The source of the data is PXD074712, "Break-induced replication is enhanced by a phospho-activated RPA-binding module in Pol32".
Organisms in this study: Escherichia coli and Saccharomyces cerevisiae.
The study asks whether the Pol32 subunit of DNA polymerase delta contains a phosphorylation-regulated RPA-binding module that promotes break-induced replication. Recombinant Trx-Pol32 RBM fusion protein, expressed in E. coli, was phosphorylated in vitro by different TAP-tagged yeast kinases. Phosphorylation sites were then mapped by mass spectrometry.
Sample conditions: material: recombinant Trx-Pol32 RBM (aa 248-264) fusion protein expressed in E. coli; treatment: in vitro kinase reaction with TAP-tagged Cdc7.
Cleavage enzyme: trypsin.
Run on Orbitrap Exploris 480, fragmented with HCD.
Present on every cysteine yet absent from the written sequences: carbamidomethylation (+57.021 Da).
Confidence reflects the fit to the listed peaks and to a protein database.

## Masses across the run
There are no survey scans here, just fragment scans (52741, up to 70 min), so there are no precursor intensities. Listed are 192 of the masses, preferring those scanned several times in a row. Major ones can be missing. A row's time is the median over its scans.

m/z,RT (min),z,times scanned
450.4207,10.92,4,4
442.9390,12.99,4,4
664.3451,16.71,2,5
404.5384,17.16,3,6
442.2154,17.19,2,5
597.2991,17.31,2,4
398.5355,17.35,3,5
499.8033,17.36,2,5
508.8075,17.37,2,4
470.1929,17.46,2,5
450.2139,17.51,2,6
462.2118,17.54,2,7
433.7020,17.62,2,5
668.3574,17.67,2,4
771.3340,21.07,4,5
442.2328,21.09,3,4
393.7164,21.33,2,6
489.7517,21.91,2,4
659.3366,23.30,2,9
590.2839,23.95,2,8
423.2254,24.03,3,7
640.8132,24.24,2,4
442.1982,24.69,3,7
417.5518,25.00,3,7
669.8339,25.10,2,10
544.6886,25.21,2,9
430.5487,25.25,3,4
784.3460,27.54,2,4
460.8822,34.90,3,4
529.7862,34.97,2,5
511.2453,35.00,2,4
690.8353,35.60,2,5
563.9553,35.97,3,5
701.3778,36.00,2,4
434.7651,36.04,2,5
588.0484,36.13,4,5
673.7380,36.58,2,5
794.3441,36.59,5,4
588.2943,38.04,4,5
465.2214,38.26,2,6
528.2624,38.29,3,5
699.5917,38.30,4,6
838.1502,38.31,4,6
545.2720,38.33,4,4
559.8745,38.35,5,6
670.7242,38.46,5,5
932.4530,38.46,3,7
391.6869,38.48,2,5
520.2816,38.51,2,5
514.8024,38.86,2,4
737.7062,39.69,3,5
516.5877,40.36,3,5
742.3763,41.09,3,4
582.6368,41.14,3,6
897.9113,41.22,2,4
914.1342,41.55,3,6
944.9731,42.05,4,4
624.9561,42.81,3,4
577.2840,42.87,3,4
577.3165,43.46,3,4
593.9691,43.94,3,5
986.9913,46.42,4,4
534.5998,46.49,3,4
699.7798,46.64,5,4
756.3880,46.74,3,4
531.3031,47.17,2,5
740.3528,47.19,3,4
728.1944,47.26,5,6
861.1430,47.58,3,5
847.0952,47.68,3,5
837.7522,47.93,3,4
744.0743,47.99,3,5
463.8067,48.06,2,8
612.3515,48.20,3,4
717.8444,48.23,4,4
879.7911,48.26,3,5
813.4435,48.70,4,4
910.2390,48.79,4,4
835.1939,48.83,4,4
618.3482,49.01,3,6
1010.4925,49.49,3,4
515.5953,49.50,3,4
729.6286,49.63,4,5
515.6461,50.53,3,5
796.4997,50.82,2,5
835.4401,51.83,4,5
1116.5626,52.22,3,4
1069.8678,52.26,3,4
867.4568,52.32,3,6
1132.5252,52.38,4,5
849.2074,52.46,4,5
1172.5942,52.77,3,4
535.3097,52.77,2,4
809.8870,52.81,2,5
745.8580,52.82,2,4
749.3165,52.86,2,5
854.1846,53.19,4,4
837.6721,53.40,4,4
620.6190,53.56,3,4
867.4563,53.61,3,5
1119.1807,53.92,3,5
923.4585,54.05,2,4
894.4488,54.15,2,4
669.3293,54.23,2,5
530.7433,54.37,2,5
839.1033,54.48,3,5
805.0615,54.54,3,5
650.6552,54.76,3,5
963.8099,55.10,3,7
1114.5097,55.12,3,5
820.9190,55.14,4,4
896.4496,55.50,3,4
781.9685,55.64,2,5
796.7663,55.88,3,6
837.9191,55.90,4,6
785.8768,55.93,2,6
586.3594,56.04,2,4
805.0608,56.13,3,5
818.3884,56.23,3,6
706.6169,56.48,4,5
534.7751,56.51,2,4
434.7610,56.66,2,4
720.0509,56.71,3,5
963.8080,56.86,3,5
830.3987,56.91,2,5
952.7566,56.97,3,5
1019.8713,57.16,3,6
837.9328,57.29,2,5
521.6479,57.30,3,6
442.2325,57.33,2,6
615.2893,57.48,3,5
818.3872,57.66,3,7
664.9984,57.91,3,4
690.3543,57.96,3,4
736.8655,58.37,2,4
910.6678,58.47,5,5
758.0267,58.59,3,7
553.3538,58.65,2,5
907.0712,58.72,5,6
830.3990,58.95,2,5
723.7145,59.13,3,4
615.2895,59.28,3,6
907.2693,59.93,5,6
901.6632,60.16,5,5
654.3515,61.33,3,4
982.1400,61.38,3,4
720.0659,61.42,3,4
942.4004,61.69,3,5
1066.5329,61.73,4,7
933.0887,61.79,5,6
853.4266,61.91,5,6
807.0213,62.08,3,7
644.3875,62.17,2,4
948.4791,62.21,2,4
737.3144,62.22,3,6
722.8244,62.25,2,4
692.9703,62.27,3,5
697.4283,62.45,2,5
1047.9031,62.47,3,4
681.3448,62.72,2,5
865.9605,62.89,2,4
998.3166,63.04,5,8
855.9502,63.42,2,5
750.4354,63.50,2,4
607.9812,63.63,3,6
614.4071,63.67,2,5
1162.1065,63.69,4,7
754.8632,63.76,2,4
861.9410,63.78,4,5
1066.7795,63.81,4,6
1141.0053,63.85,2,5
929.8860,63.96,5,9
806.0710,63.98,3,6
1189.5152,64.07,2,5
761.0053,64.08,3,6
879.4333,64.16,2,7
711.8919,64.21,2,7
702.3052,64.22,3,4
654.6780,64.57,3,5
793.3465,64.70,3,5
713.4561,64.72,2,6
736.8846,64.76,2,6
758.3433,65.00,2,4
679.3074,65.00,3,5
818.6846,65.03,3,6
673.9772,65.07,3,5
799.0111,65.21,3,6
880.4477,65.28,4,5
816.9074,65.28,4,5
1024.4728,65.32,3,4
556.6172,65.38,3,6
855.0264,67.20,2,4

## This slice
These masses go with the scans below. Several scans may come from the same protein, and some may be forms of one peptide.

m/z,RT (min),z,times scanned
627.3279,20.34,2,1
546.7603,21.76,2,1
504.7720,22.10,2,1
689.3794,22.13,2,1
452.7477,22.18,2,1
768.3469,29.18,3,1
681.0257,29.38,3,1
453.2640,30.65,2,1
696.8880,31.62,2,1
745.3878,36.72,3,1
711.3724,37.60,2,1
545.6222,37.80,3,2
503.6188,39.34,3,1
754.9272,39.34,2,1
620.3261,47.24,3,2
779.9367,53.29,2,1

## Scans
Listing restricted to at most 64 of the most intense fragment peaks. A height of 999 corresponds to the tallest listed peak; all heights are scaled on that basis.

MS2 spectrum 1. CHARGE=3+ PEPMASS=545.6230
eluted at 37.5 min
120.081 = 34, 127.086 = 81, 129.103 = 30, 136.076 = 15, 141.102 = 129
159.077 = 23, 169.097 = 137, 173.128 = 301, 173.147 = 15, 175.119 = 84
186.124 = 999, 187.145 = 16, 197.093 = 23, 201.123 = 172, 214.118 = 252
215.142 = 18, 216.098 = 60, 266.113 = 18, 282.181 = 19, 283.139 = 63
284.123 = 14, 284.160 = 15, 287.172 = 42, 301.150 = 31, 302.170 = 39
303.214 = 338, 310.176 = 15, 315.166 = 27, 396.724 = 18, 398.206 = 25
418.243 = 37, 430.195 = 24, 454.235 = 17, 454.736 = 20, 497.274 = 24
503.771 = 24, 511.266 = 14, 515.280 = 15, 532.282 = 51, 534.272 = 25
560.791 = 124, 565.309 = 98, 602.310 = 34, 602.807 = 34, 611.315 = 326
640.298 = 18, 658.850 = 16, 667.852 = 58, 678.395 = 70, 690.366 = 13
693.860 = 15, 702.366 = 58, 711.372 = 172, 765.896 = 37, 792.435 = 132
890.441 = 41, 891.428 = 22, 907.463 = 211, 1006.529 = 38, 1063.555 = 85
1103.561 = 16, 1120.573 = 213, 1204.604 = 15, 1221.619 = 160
Peptide matches:
1. NVSLTGGVDNLFDKR	0.99
Source protein: Ferrienterobactin receptor (fepA, P05825)
Labelled peaks:
y(1) 175.119
y(2) 303.214
y(3) 418.243
y(4) 565.309
y(5) 678.395
y(6) 792.435
y(6)^2 396.724
y(7) 907.463
y(7)^2 454.235
y(8) 1006.529
y(8)^2 503.771
y(9) 1063.555
y(9)^2 532.282
y(10) 1120.573
y(10)^2 560.791
y(11) 1221.619
y(11)^2 611.315
y(12)^2 667.852
y(13)^2 711.372
b(2) 214.118
b(3) 301.150
b(5) 515.280
y(7)-NH3 890.441
y(11)-NH3 1204.604
y(11)-H2O^2 602.310
y(11)-NH3^2 602.807
y(12)-H2O^2 658.850
y(13)-H2O^2 702.366
b(2)-NH3 197.093
b(3)-H2O 283.139
b(3)-NH3 284.123
b(5)-H2O 497.274
a(2) 186.124
int. TG 159.077
int. SL-CO 173.128
int. SL 201.123
int. TGG 216.098
int. SLT-H2O 284.160
int. SLT 302.170
int. TGGV 315.166
F immonium 120.081

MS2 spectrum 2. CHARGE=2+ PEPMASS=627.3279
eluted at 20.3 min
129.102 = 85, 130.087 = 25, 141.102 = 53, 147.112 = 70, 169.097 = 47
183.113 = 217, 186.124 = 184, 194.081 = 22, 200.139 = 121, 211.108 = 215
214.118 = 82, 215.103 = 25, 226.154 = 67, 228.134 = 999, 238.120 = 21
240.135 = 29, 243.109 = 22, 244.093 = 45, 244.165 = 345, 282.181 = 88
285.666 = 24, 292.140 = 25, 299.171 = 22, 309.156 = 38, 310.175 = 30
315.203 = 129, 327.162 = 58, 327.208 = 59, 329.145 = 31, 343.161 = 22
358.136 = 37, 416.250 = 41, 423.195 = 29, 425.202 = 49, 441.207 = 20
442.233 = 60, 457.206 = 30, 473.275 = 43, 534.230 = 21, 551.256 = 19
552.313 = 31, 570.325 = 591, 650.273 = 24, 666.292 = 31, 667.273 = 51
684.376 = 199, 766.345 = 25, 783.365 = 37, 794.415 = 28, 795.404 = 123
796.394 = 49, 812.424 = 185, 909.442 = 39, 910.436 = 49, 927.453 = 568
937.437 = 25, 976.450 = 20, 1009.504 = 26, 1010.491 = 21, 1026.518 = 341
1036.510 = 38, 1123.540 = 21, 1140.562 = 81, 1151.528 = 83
Peptide matches:
1. LNVDQNPGTAPK	0.75
Labelled peaks:
y(1) 147.112
y(2) 244.165
y(3) 315.203
y(4) 416.250
y(5) 473.275
y(6) 570.325
y(6)^2 285.666
y(7) 684.376
y(8) 812.424
y(9) 927.453
y(10) 1026.518
y(11) 1140.562
b(2) 228.134
b(4) 442.233
b(10) 1010.491
y(1)-H2O 129.102
y(1)-NH3 130.087
y(2)-H2O 226.154
y(6)-H2O 552.313
y(8)-H2O 794.415
y(8)-NH3 795.404
y(9)-H2O 909.442
y(9)-NH3 910.436
y(10)-NH3 1009.504
y(11)-NH3 1123.540
b(2)-NH3 211.108
b(3)-NH3 310.175
b(4)-NH3 425.202
a(2) 200.139
int. AP-CO 141.102
int. AP 169.097
int. NV-CO 186.124
int. NV 214.118
int. VD 215.103
int. QN 243.109
int. DQ 244.093
int. NVD 329.145
int. VDQ 343.161
int. DQN 358.136
int. NVDQ 457.206

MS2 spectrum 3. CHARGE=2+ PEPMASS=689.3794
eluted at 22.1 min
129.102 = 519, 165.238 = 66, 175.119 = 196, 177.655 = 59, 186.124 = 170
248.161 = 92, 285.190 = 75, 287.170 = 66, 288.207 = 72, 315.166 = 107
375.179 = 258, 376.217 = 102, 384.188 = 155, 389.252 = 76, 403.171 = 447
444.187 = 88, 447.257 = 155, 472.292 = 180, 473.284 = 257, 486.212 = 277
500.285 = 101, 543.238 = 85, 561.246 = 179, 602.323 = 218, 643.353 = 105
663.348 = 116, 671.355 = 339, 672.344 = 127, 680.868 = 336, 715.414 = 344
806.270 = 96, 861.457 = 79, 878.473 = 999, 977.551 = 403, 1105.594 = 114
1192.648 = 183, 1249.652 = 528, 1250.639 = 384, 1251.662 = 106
Peptide matches:
1. KGSQVYIEGQLR	0.99
Source protein: Single-stranded DNA-binding protein (ssb, P0AGE2)
Labelled peaks:
y(1) 175.119
y(2) 288.207
y(4) 473.284
y(5) 602.323
y(6) 715.414
y(7) 878.473
y(8) 977.551
y(9) 1105.594
y(10) 1192.648
y(11) 1249.652
b(2) 186.124
b(5) 500.285
b(6) 663.348
y(7)-NH3 861.457
b(4)-NH3 384.188
a(5) 472.292
precursor-NH3^2 680.868
int. SQV 315.166

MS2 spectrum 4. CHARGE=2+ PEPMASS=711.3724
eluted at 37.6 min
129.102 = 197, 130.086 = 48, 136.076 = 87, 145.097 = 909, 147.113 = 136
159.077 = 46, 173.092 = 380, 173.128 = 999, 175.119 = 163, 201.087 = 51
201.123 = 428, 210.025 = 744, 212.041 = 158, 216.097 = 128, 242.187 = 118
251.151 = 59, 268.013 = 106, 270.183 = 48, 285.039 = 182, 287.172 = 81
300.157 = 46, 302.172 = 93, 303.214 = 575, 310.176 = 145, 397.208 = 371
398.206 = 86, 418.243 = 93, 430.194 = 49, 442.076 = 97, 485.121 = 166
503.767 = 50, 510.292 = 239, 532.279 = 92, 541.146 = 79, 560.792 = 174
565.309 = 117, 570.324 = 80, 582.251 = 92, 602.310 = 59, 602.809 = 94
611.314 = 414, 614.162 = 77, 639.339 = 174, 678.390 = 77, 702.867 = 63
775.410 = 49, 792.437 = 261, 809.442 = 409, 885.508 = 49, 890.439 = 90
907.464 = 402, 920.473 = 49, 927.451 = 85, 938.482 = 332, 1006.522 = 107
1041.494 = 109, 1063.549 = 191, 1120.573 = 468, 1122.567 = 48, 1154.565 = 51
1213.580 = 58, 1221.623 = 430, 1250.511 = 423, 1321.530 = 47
Relative to scan 1, the neutral mass is about 213.12 Da lighter. Recurring here: scan 1's y(8), y(8)^2, y(9), y(9)^2, y(10), y(10)^2, y(11) and y(11)^2.
Peptide matches:
1. SLTGGVDNLFDKR	0.99
Source protein: Ferrienterobactin receptor (fepA, P05825)
Labelled peaks:
y(1) 175.119
y(2) 303.214
y(3) 418.243
y(4) 565.309
y(5) 678.390
y(6) 792.437
y(7) 907.464
y(8) 1006.522
y(8)^2 503.767
y(9) 1063.549
y(9)^2 532.279
y(10) 1120.573
y(10)^2 560.792
y(11) 1221.623
y(11)^2 611.314
b(2) 201.123
b(3) 302.172
y(6)-NH3 775.410
y(7)-NH3 890.439
y(11)-H2O^2 602.310
b(5)-H2O 398.206
a(2) 173.128
precursor-NH3^2 702.867
int. TG 159.077
int. TGG 216.097

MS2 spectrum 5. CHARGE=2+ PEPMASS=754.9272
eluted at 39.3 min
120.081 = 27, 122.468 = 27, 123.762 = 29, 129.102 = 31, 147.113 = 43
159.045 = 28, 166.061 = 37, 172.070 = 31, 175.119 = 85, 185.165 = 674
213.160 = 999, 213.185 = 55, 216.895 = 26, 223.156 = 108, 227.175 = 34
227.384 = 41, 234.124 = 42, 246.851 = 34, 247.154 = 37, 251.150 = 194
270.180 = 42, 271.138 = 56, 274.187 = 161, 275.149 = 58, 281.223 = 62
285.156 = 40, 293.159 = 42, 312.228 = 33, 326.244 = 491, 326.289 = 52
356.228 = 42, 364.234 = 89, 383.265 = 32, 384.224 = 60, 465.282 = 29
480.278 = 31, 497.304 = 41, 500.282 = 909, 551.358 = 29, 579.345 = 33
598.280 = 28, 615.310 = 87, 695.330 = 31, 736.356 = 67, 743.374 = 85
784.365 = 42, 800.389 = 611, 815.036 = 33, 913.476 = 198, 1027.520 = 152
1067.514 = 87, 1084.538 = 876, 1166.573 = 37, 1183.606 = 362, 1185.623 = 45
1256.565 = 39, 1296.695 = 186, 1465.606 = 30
Peptide matches:
1. VILVGNLGQDPEVR	0.99
Source protein: Single-stranded DNA-binding protein (ssb, P0AGE2)
Labelled peaks:
y(1) 175.119
y(2) 274.187
y(4) 500.282
y(5) 615.310
y(6) 743.374
y(7) 800.389
y(8) 913.476
y(9) 1027.520
y(10) 1084.538
y(11) 1183.606
y(12) 1296.695
b(2) 213.160
b(3) 326.244
y(5)-NH3 598.280
y(10)-NH3 1067.514
y(11)-NH3 1166.573
b(6)-NH3 579.345
a(2) 185.165
int. GN 172.070
int. IL 227.175
int. LVG 270.180
int. VGN 271.138
int. GNL 285.156
int. ILVG 383.265
int. LVGN 384.224

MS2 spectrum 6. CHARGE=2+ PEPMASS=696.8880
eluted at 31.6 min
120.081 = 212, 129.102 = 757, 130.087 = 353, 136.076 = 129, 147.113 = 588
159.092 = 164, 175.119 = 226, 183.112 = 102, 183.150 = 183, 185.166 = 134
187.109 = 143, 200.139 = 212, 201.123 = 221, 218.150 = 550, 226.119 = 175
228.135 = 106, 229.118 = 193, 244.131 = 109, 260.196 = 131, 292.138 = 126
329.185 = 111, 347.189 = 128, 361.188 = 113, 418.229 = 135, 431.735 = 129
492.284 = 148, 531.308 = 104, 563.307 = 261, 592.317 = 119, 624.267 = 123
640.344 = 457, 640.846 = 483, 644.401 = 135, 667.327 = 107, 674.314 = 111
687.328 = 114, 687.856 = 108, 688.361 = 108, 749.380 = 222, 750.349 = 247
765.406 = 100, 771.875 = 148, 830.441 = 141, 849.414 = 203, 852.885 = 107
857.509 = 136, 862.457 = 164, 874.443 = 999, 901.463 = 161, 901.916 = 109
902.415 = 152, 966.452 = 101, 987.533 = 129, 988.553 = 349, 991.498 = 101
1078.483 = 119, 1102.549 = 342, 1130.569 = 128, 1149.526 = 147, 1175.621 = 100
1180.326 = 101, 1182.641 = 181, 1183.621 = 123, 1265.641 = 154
Peptide matches:
1. LPGHMNVLLAEAK	0.99
Source protein: NAD(P) transhydrogenase subunit beta (pntB, P0AB69)
Labelled peaks:
y(1) 147.113
y(2) 218.150
y(3) 347.189
y(4) 418.229
y(5) 531.308
y(6) 644.401
y(8) 857.509
y(9) 988.553
y(10)^2 563.307
y(11) 1182.641
y(12)^2 640.344
b(7) 749.380
b(8) 862.457
b(8)^2 431.735
b(11) 1175.621
y(1)-H2O 129.102
y(1)-NH3 130.087
y(2)-H2O 200.139
y(2)-NH3 201.123
y(3)-H2O 329.185
a(2) 183.150
precursor-NH3^2 688.361
int. PGH 292.138
y(12)^2 isotope 640.846

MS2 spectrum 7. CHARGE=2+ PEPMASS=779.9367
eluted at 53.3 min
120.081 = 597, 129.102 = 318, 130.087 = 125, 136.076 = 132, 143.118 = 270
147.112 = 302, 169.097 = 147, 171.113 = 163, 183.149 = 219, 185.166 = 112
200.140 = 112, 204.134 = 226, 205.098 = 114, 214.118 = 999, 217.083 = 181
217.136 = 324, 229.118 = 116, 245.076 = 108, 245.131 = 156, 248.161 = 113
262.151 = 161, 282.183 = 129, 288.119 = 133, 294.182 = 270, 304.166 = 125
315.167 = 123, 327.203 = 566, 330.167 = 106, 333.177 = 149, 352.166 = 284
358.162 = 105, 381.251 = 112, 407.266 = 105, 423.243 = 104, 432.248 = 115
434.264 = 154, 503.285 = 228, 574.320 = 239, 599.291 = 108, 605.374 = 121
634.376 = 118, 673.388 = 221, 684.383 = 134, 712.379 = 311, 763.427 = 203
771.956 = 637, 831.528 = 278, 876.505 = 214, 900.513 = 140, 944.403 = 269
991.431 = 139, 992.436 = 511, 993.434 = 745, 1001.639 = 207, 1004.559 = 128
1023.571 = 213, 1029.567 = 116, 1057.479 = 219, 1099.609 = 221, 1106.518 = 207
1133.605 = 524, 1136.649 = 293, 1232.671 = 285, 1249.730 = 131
Peptide matches:
1. VNLVEQLESLSVTK	0.99
Source protein: Phosphatidylserine decarboxylase proenzyme (psd, P0A8K3)
Labelled peaks:
y(1) 147.112
y(2) 248.161
y(4) 434.264
y(6) 634.376
y(7) 763.427
y(8) 876.505
y(9) 1004.559
y(10) 1133.605
y(11) 1232.671
y(12)^2 673.388
b(2) 214.118
b(3) 327.203
y(1)-H2O 129.102
y(1)-NH3 130.087
int. LES 330.167
Apparently also in the isolation window: GLTDAAQQVVAAVEGK, 2+, precursor 778.92. Ions: b(2) 171.113, y(2) 204.134, y(3) 333.177, y(4) 432.248, y(5) 503.285, y(6) 574.320, y(9) 900.513, y(11) 1099.609

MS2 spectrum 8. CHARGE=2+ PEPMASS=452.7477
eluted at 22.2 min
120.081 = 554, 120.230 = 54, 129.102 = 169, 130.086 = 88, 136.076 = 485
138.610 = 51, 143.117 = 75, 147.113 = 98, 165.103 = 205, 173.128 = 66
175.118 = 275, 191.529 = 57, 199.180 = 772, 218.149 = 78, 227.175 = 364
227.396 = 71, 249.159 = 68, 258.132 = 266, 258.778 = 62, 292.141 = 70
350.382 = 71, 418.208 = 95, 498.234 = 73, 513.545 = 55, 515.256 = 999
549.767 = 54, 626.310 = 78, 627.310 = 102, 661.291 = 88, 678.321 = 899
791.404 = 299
Peptide matches:
1. ILYPQDR	0.98
Source protein: Uroporphyrinogen-III synthase (hemD, P09126)
Labelled peaks:
y(1) 175.118
y(3) 418.208
y(4) 515.256
y(4)^2 258.132
y(5) 678.321
y(6) 791.404
b(2) 227.175
y(4)-NH3 498.234
y(5)-NH3 661.291
a(2) 199.180
Y immonium 136.076

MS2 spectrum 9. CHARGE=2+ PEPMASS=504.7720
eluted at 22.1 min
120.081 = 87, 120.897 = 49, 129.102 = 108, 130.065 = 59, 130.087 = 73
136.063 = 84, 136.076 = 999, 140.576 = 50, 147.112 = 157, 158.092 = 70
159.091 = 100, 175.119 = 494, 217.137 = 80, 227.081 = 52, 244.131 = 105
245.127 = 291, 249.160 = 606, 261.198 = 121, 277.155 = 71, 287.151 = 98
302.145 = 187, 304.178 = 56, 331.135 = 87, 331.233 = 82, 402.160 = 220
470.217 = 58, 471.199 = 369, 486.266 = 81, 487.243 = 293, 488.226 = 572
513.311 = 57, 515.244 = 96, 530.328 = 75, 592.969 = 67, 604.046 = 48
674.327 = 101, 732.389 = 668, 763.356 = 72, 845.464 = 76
Peptide matches: none found

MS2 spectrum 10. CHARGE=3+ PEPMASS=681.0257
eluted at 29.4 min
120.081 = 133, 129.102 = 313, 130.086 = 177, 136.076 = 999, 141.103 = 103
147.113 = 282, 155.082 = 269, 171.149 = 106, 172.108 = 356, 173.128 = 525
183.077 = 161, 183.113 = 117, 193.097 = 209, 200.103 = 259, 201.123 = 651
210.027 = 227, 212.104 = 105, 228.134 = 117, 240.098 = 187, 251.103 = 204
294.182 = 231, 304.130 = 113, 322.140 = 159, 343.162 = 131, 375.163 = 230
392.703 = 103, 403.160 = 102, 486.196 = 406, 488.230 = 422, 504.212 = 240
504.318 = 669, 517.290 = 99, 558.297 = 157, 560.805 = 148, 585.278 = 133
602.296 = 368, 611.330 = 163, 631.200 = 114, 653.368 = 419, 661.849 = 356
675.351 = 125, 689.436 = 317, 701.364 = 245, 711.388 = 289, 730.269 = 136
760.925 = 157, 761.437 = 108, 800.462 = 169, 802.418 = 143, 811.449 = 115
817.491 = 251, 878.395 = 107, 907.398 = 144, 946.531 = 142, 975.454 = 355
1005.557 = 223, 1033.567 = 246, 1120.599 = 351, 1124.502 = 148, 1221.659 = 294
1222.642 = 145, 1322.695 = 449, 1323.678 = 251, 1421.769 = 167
Peptide matches:
1. QAGYTVVTTSSEQGKPLFK	0.99
Source protein: Uncharacterized tRNA/rRNA methyltransferase YfiF (yfiF, P0AGJ6)
Labelled peaks:
y(1) 147.113
y(2) 294.182
y(4) 504.318
y(6) 689.436
y(7) 817.491
y(8) 946.531
y(9) 1033.567
y(9)^2 517.290
y(10) 1120.599
y(10)^2 560.805
y(11) 1221.659
y(11)^2 611.330
y(12) 1322.695
y(12)^2 661.849
y(13) 1421.769
y(13)^2 711.388
y(14)^2 760.925
y(15)^2 811.449
b(2) 200.103
y(1)-H2O 129.102
y(1)-NH3 130.086
y(7)-NH3 800.462
b(2)-NH3 183.077
b(3)-NH3 240.098
b(4)-NH3 403.160
b(5)-NH3 504.212
b(6)-H2O 602.296
b(7)-H2O 701.364
b(8)-H2O 802.418
a(2) 172.108
precursor-NH3^3 675.351
int. TV-CO 173.128
int. TV-H2O 183.113
int. TV 201.123
int. GYT-H2O 304.130
int. GYT 322.140
F immonium 120.081
Y immonium 136.076

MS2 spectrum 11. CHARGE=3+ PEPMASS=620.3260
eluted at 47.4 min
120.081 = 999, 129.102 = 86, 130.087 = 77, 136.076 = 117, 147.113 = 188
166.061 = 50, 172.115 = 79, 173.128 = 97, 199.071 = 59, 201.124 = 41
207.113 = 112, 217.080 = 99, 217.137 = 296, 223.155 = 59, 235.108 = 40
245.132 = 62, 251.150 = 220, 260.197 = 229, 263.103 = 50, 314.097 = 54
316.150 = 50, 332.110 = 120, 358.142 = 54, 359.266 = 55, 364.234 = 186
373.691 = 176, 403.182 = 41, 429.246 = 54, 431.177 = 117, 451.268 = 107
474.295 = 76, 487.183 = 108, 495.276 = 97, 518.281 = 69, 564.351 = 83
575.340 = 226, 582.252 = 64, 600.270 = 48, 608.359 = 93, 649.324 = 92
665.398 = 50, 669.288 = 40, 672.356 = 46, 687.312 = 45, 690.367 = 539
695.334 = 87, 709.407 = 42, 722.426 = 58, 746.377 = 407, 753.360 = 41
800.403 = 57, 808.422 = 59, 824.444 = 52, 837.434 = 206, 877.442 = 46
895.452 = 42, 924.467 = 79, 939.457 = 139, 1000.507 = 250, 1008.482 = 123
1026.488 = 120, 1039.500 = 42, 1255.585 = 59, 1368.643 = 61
Peptide matches:
1. SLLHLTGYDLPMEELK	0.99
Source protein: Transketolase 1 (tktA, P27302)
Labelled peaks:
y(1) 147.113
y(2) 260.197
y(4) 518.281
y(5) 649.324
y(6) 746.377
y(6)^2 373.691
b(2) 201.124
b(4) 451.268
b(5) 564.351
b(6) 665.398
b(7) 722.426
b(9) 1000.507
y(1)-H2O 129.102
y(1)-NH3 130.087
a(2) 173.128
int. PME 358.142
int. LLH 364.234
int. PMEE 487.183
int. PMEEL 600.270
Y immonium 136.076

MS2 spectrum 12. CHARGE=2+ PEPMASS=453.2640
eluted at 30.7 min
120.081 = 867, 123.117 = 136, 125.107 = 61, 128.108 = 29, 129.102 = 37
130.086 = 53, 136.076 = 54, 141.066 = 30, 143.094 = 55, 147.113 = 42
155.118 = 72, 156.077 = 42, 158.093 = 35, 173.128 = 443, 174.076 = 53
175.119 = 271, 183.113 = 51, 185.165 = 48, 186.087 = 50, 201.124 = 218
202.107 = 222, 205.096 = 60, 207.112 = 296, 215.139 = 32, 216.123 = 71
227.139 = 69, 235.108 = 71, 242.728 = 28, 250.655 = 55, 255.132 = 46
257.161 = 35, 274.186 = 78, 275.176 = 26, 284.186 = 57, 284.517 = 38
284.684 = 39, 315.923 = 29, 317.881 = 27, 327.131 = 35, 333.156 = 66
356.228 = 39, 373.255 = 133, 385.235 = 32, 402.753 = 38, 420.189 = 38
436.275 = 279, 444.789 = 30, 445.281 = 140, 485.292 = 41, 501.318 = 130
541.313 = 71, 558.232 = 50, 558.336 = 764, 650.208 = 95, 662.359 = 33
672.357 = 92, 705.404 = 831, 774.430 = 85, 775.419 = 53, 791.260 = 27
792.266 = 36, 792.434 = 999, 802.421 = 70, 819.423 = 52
Peptide matches:
1. LSFGQVVR	0.99
Source protein: Phospho-N-acetylmuramoyl-pentapeptide-transferase (mraY, P64258)
Labelled peaks:
y(1) 175.119
y(2) 274.186
y(3) 373.255
y(4) 501.318
y(5) 558.336
y(6) 705.404
y(7) 792.434
b(2) 201.124
y(1)-NH3 158.093
y(2)-NH3 257.161
y(3)-NH3 356.228
y(5)-NH3 541.313
y(7)-H2O 774.430
b(2)-H2O 183.113
a(2) 173.128
int. GQ 186.087
int. FG 205.096
int. SF-CO 207.112
int. SF 235.108
int. FGQ 333.156
int. SFGQ 420.189
F immonium 120.081

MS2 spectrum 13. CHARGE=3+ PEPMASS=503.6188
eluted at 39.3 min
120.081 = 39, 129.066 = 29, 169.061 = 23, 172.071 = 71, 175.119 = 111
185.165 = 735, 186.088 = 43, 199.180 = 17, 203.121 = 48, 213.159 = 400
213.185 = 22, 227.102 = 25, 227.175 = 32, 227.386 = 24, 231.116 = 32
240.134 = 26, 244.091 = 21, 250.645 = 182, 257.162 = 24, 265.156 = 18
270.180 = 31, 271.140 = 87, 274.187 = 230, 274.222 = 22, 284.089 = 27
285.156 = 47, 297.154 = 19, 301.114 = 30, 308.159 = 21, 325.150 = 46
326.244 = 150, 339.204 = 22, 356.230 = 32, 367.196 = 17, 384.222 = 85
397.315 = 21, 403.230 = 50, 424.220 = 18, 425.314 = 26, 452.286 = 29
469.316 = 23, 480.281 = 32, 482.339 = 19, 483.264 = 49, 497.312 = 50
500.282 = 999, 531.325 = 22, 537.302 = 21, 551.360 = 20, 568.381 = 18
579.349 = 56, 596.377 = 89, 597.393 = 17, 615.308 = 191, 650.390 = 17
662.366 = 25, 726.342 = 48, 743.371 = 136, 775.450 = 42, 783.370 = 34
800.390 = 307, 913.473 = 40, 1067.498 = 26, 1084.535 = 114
Same neutral mass as scan 5, in a different charge state and at about the same time. The peaks in common include scan 5's y(1), y(2), y(4), y(5), y(6), y(7), y(8) and y(10).
Peptide matches:
1. VILVGNLGQDPEVR	0.99
Source protein: Single-stranded DNA-binding protein (ssb, P0AGE2)
Labelled peaks:
y(1) 175.119
y(2) 274.187
y(3) 403.230
y(4) 500.282
y(4)^2 250.645
y(5) 615.308
y(5)^2 308.159
y(6) 743.371
y(7) 800.390
y(8) 913.473
y(10) 1084.535
b(2) 213.159
b(3) 326.244
b(4) 425.314
b(6) 596.377
y(2)-NH3 257.162
y(6)-NH3 726.342
y(7)-NH3 783.370
b(6)-NH3 579.349
a(2) 185.165
a(4) 397.315
a(6) 568.381
int. GN 172.071
int. GQ 186.088
int. IL-CO 199.180
int. PE 227.102
int. IL 227.175
int. QD 244.091
int. LVG 270.180
int. VGN 271.140
int. GNL 285.156
int. GQD 301.114
int. LVGN 384.222

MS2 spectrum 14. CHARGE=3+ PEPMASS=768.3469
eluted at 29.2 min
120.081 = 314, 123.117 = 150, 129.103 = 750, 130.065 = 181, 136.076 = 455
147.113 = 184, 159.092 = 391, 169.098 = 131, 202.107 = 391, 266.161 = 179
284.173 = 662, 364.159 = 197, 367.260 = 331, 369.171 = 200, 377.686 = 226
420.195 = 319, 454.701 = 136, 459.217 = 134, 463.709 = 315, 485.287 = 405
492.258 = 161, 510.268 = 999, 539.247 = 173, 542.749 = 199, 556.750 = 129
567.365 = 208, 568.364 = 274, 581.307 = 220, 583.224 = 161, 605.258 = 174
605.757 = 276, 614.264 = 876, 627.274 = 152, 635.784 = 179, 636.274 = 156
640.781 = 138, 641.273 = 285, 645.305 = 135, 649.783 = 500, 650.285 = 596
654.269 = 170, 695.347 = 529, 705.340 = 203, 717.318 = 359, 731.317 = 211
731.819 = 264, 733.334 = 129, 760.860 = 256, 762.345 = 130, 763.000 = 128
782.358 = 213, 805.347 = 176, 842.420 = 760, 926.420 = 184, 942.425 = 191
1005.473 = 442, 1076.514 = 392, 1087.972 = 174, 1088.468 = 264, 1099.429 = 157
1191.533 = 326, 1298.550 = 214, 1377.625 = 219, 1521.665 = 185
Peptide matches:
1. KGSGEWHGSWDAYFNAPEHK	0.99
Source protein: Ferrienterobactin receptor (fepA, P05825)
Labelled peaks:
y(1) 147.113
y(2) 284.173
y(4) 510.268
y(5) 581.307
y(6) 695.347
y(7) 842.420
y(8) 1005.473
y(9) 1076.514
y(10) 1191.533
y(11) 1377.625
y(13) 1521.665
y(19)^2 1087.972
b(5) 459.217
b(6) 645.305
b(7) 782.358
b(8)^2 420.195
b(9) 926.420
b(9)^2 463.709
b(10)^2 556.750
b(11)^2 614.264
b(12) 1298.550
b(12)^2 649.783
b(13)^2 731.317
y(1)-H2O 129.103
y(2)-H2O 266.161
y(4)-H2O 492.258
b(2)-NH3 169.098
b(9)-H2O^2 454.701
b(11)-H2O^2 605.258
b(11)-NH3^2 605.757
b(12)-H2O^2 640.781
b(12)-NH3^2 641.273
precursor-H2O^3 762.345
int. PEH 364.159
F immonium 120.081
Y immonium 136.076
W immonium 159.092
b(12)^2 isotope 650.285
b(13)^2 isotope 731.819
y(19)^2 isotope 1088.468

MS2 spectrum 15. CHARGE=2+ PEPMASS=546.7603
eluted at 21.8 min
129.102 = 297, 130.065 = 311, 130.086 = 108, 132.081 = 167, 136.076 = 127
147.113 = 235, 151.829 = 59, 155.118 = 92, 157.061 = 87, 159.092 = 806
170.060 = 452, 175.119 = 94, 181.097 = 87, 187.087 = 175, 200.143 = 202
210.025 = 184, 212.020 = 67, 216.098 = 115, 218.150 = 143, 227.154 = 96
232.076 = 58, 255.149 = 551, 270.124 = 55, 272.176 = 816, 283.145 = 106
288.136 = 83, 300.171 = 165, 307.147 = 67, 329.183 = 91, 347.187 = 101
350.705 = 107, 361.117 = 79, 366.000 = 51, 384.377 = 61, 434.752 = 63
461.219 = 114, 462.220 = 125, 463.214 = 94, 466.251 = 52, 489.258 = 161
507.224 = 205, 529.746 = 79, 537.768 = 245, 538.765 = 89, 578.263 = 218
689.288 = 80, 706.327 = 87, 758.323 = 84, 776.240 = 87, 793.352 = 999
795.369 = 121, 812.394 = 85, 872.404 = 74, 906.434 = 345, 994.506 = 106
Peptide matches:
1. WLSQACEAK	0.99
Source protein: Pyridoxine/pyridoxamine 5'-phosphate oxidase (pdxH, Q8X647)
Labelled peaks:
y(1) 147.113
y(2) 218.150
y(4) 507.224
y(5) 578.263
y(6) 706.327
y(7) 793.352
y(8) 906.434
b(2) 300.171
y(1)-H2O 129.102
y(1)-NH3 130.086
y(3)-H2O 329.183
y(6)-NH3 689.288
a(2) 272.176
int. SQ 216.098
int. AC 232.076
int. ACE 361.117
W immonium 159.092

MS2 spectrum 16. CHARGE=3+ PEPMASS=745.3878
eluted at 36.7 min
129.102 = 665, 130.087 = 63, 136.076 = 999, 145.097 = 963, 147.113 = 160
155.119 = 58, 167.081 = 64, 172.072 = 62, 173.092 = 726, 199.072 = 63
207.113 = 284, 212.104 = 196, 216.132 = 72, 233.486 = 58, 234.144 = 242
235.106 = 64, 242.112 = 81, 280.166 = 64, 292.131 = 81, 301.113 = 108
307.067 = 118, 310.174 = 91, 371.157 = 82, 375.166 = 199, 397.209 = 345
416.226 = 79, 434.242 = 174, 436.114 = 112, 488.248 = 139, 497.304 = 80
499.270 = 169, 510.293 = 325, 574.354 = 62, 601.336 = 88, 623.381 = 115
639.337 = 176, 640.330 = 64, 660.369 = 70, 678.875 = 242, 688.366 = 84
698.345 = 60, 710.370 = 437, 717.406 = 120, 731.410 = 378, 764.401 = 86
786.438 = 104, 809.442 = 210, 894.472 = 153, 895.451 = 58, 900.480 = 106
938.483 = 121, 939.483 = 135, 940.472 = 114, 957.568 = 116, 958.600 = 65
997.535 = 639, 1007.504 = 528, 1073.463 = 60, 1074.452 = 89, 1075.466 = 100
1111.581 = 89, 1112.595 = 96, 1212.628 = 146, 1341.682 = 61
Peptide matches:
1. AYKAPSLYQTNPNYILYSK	0.99
Source protein: Ferrienterobactin receptor (fepA, P05825)
Labelled peaks:
y(1) 147.113
y(2) 234.144
y(3) 397.209
y(4) 510.293
y(5) 623.381
y(6) 786.438
y(7) 900.480
y(8) 997.535
y(8)^2 499.270
y(9) 1111.581
y(10) 1212.628
b(2) 235.106
b(4) 434.242
b(7) 731.410
b(8) 894.472
y(1)-H2O 129.102
y(1)-NH3 130.087
y(2)-H2O 216.132
b(4)-H2O 416.226
a(2) 207.113
int. PNY 375.166
int. PNYI 488.248
int. PNYIL 601.336
int. PNYILY 764.401
Y immonium 136.076

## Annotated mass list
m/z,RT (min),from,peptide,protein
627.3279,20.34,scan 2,LNVDQNPGTAPK (uncertain),-
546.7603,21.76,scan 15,WLSQACEAK,pdxH
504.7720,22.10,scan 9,unassigned,-
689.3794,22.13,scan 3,KGSQVYIEGQLR,ssb
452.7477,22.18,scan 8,ILYPQDR,hemD
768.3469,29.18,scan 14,KGSGEWHGSWDAYFNAPEHK,fepA
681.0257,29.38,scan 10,QAGYTVVTTSSEQGKPLFK,yfiF
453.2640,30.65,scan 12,LSFGQVVR,mraY
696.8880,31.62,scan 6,LPGHMNVLLAEAK,pntB
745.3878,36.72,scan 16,AYKAPSLYQTNPNYILYSK,fepA
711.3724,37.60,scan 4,SLTGGVDNLFDKR,fepA
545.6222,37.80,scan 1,NVSLTGGVDNLFDKR,fepA
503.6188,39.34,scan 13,VILVGNLGQDPEVR,ssb
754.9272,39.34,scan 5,VILVGNLGQDPEVR,ssb
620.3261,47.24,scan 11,SLLHLTGYDLPMEELK,tktA
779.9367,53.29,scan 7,VNLVEQLESLSVTK,psd

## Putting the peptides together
- Scans 1, 4, 14 and 16: 4 peptides of Ferrienterobactin receptor (fepA, P05825). These scans cover residues 170-189, 487-505 and 690-704 of its 746 residues.
- Scans 3, 5 and 13: 2 peptides of Single-stranded DNA-binding protein (ssb, P0AGE2). These scans cover residues 9-22 and 74-85 of its 178 residues.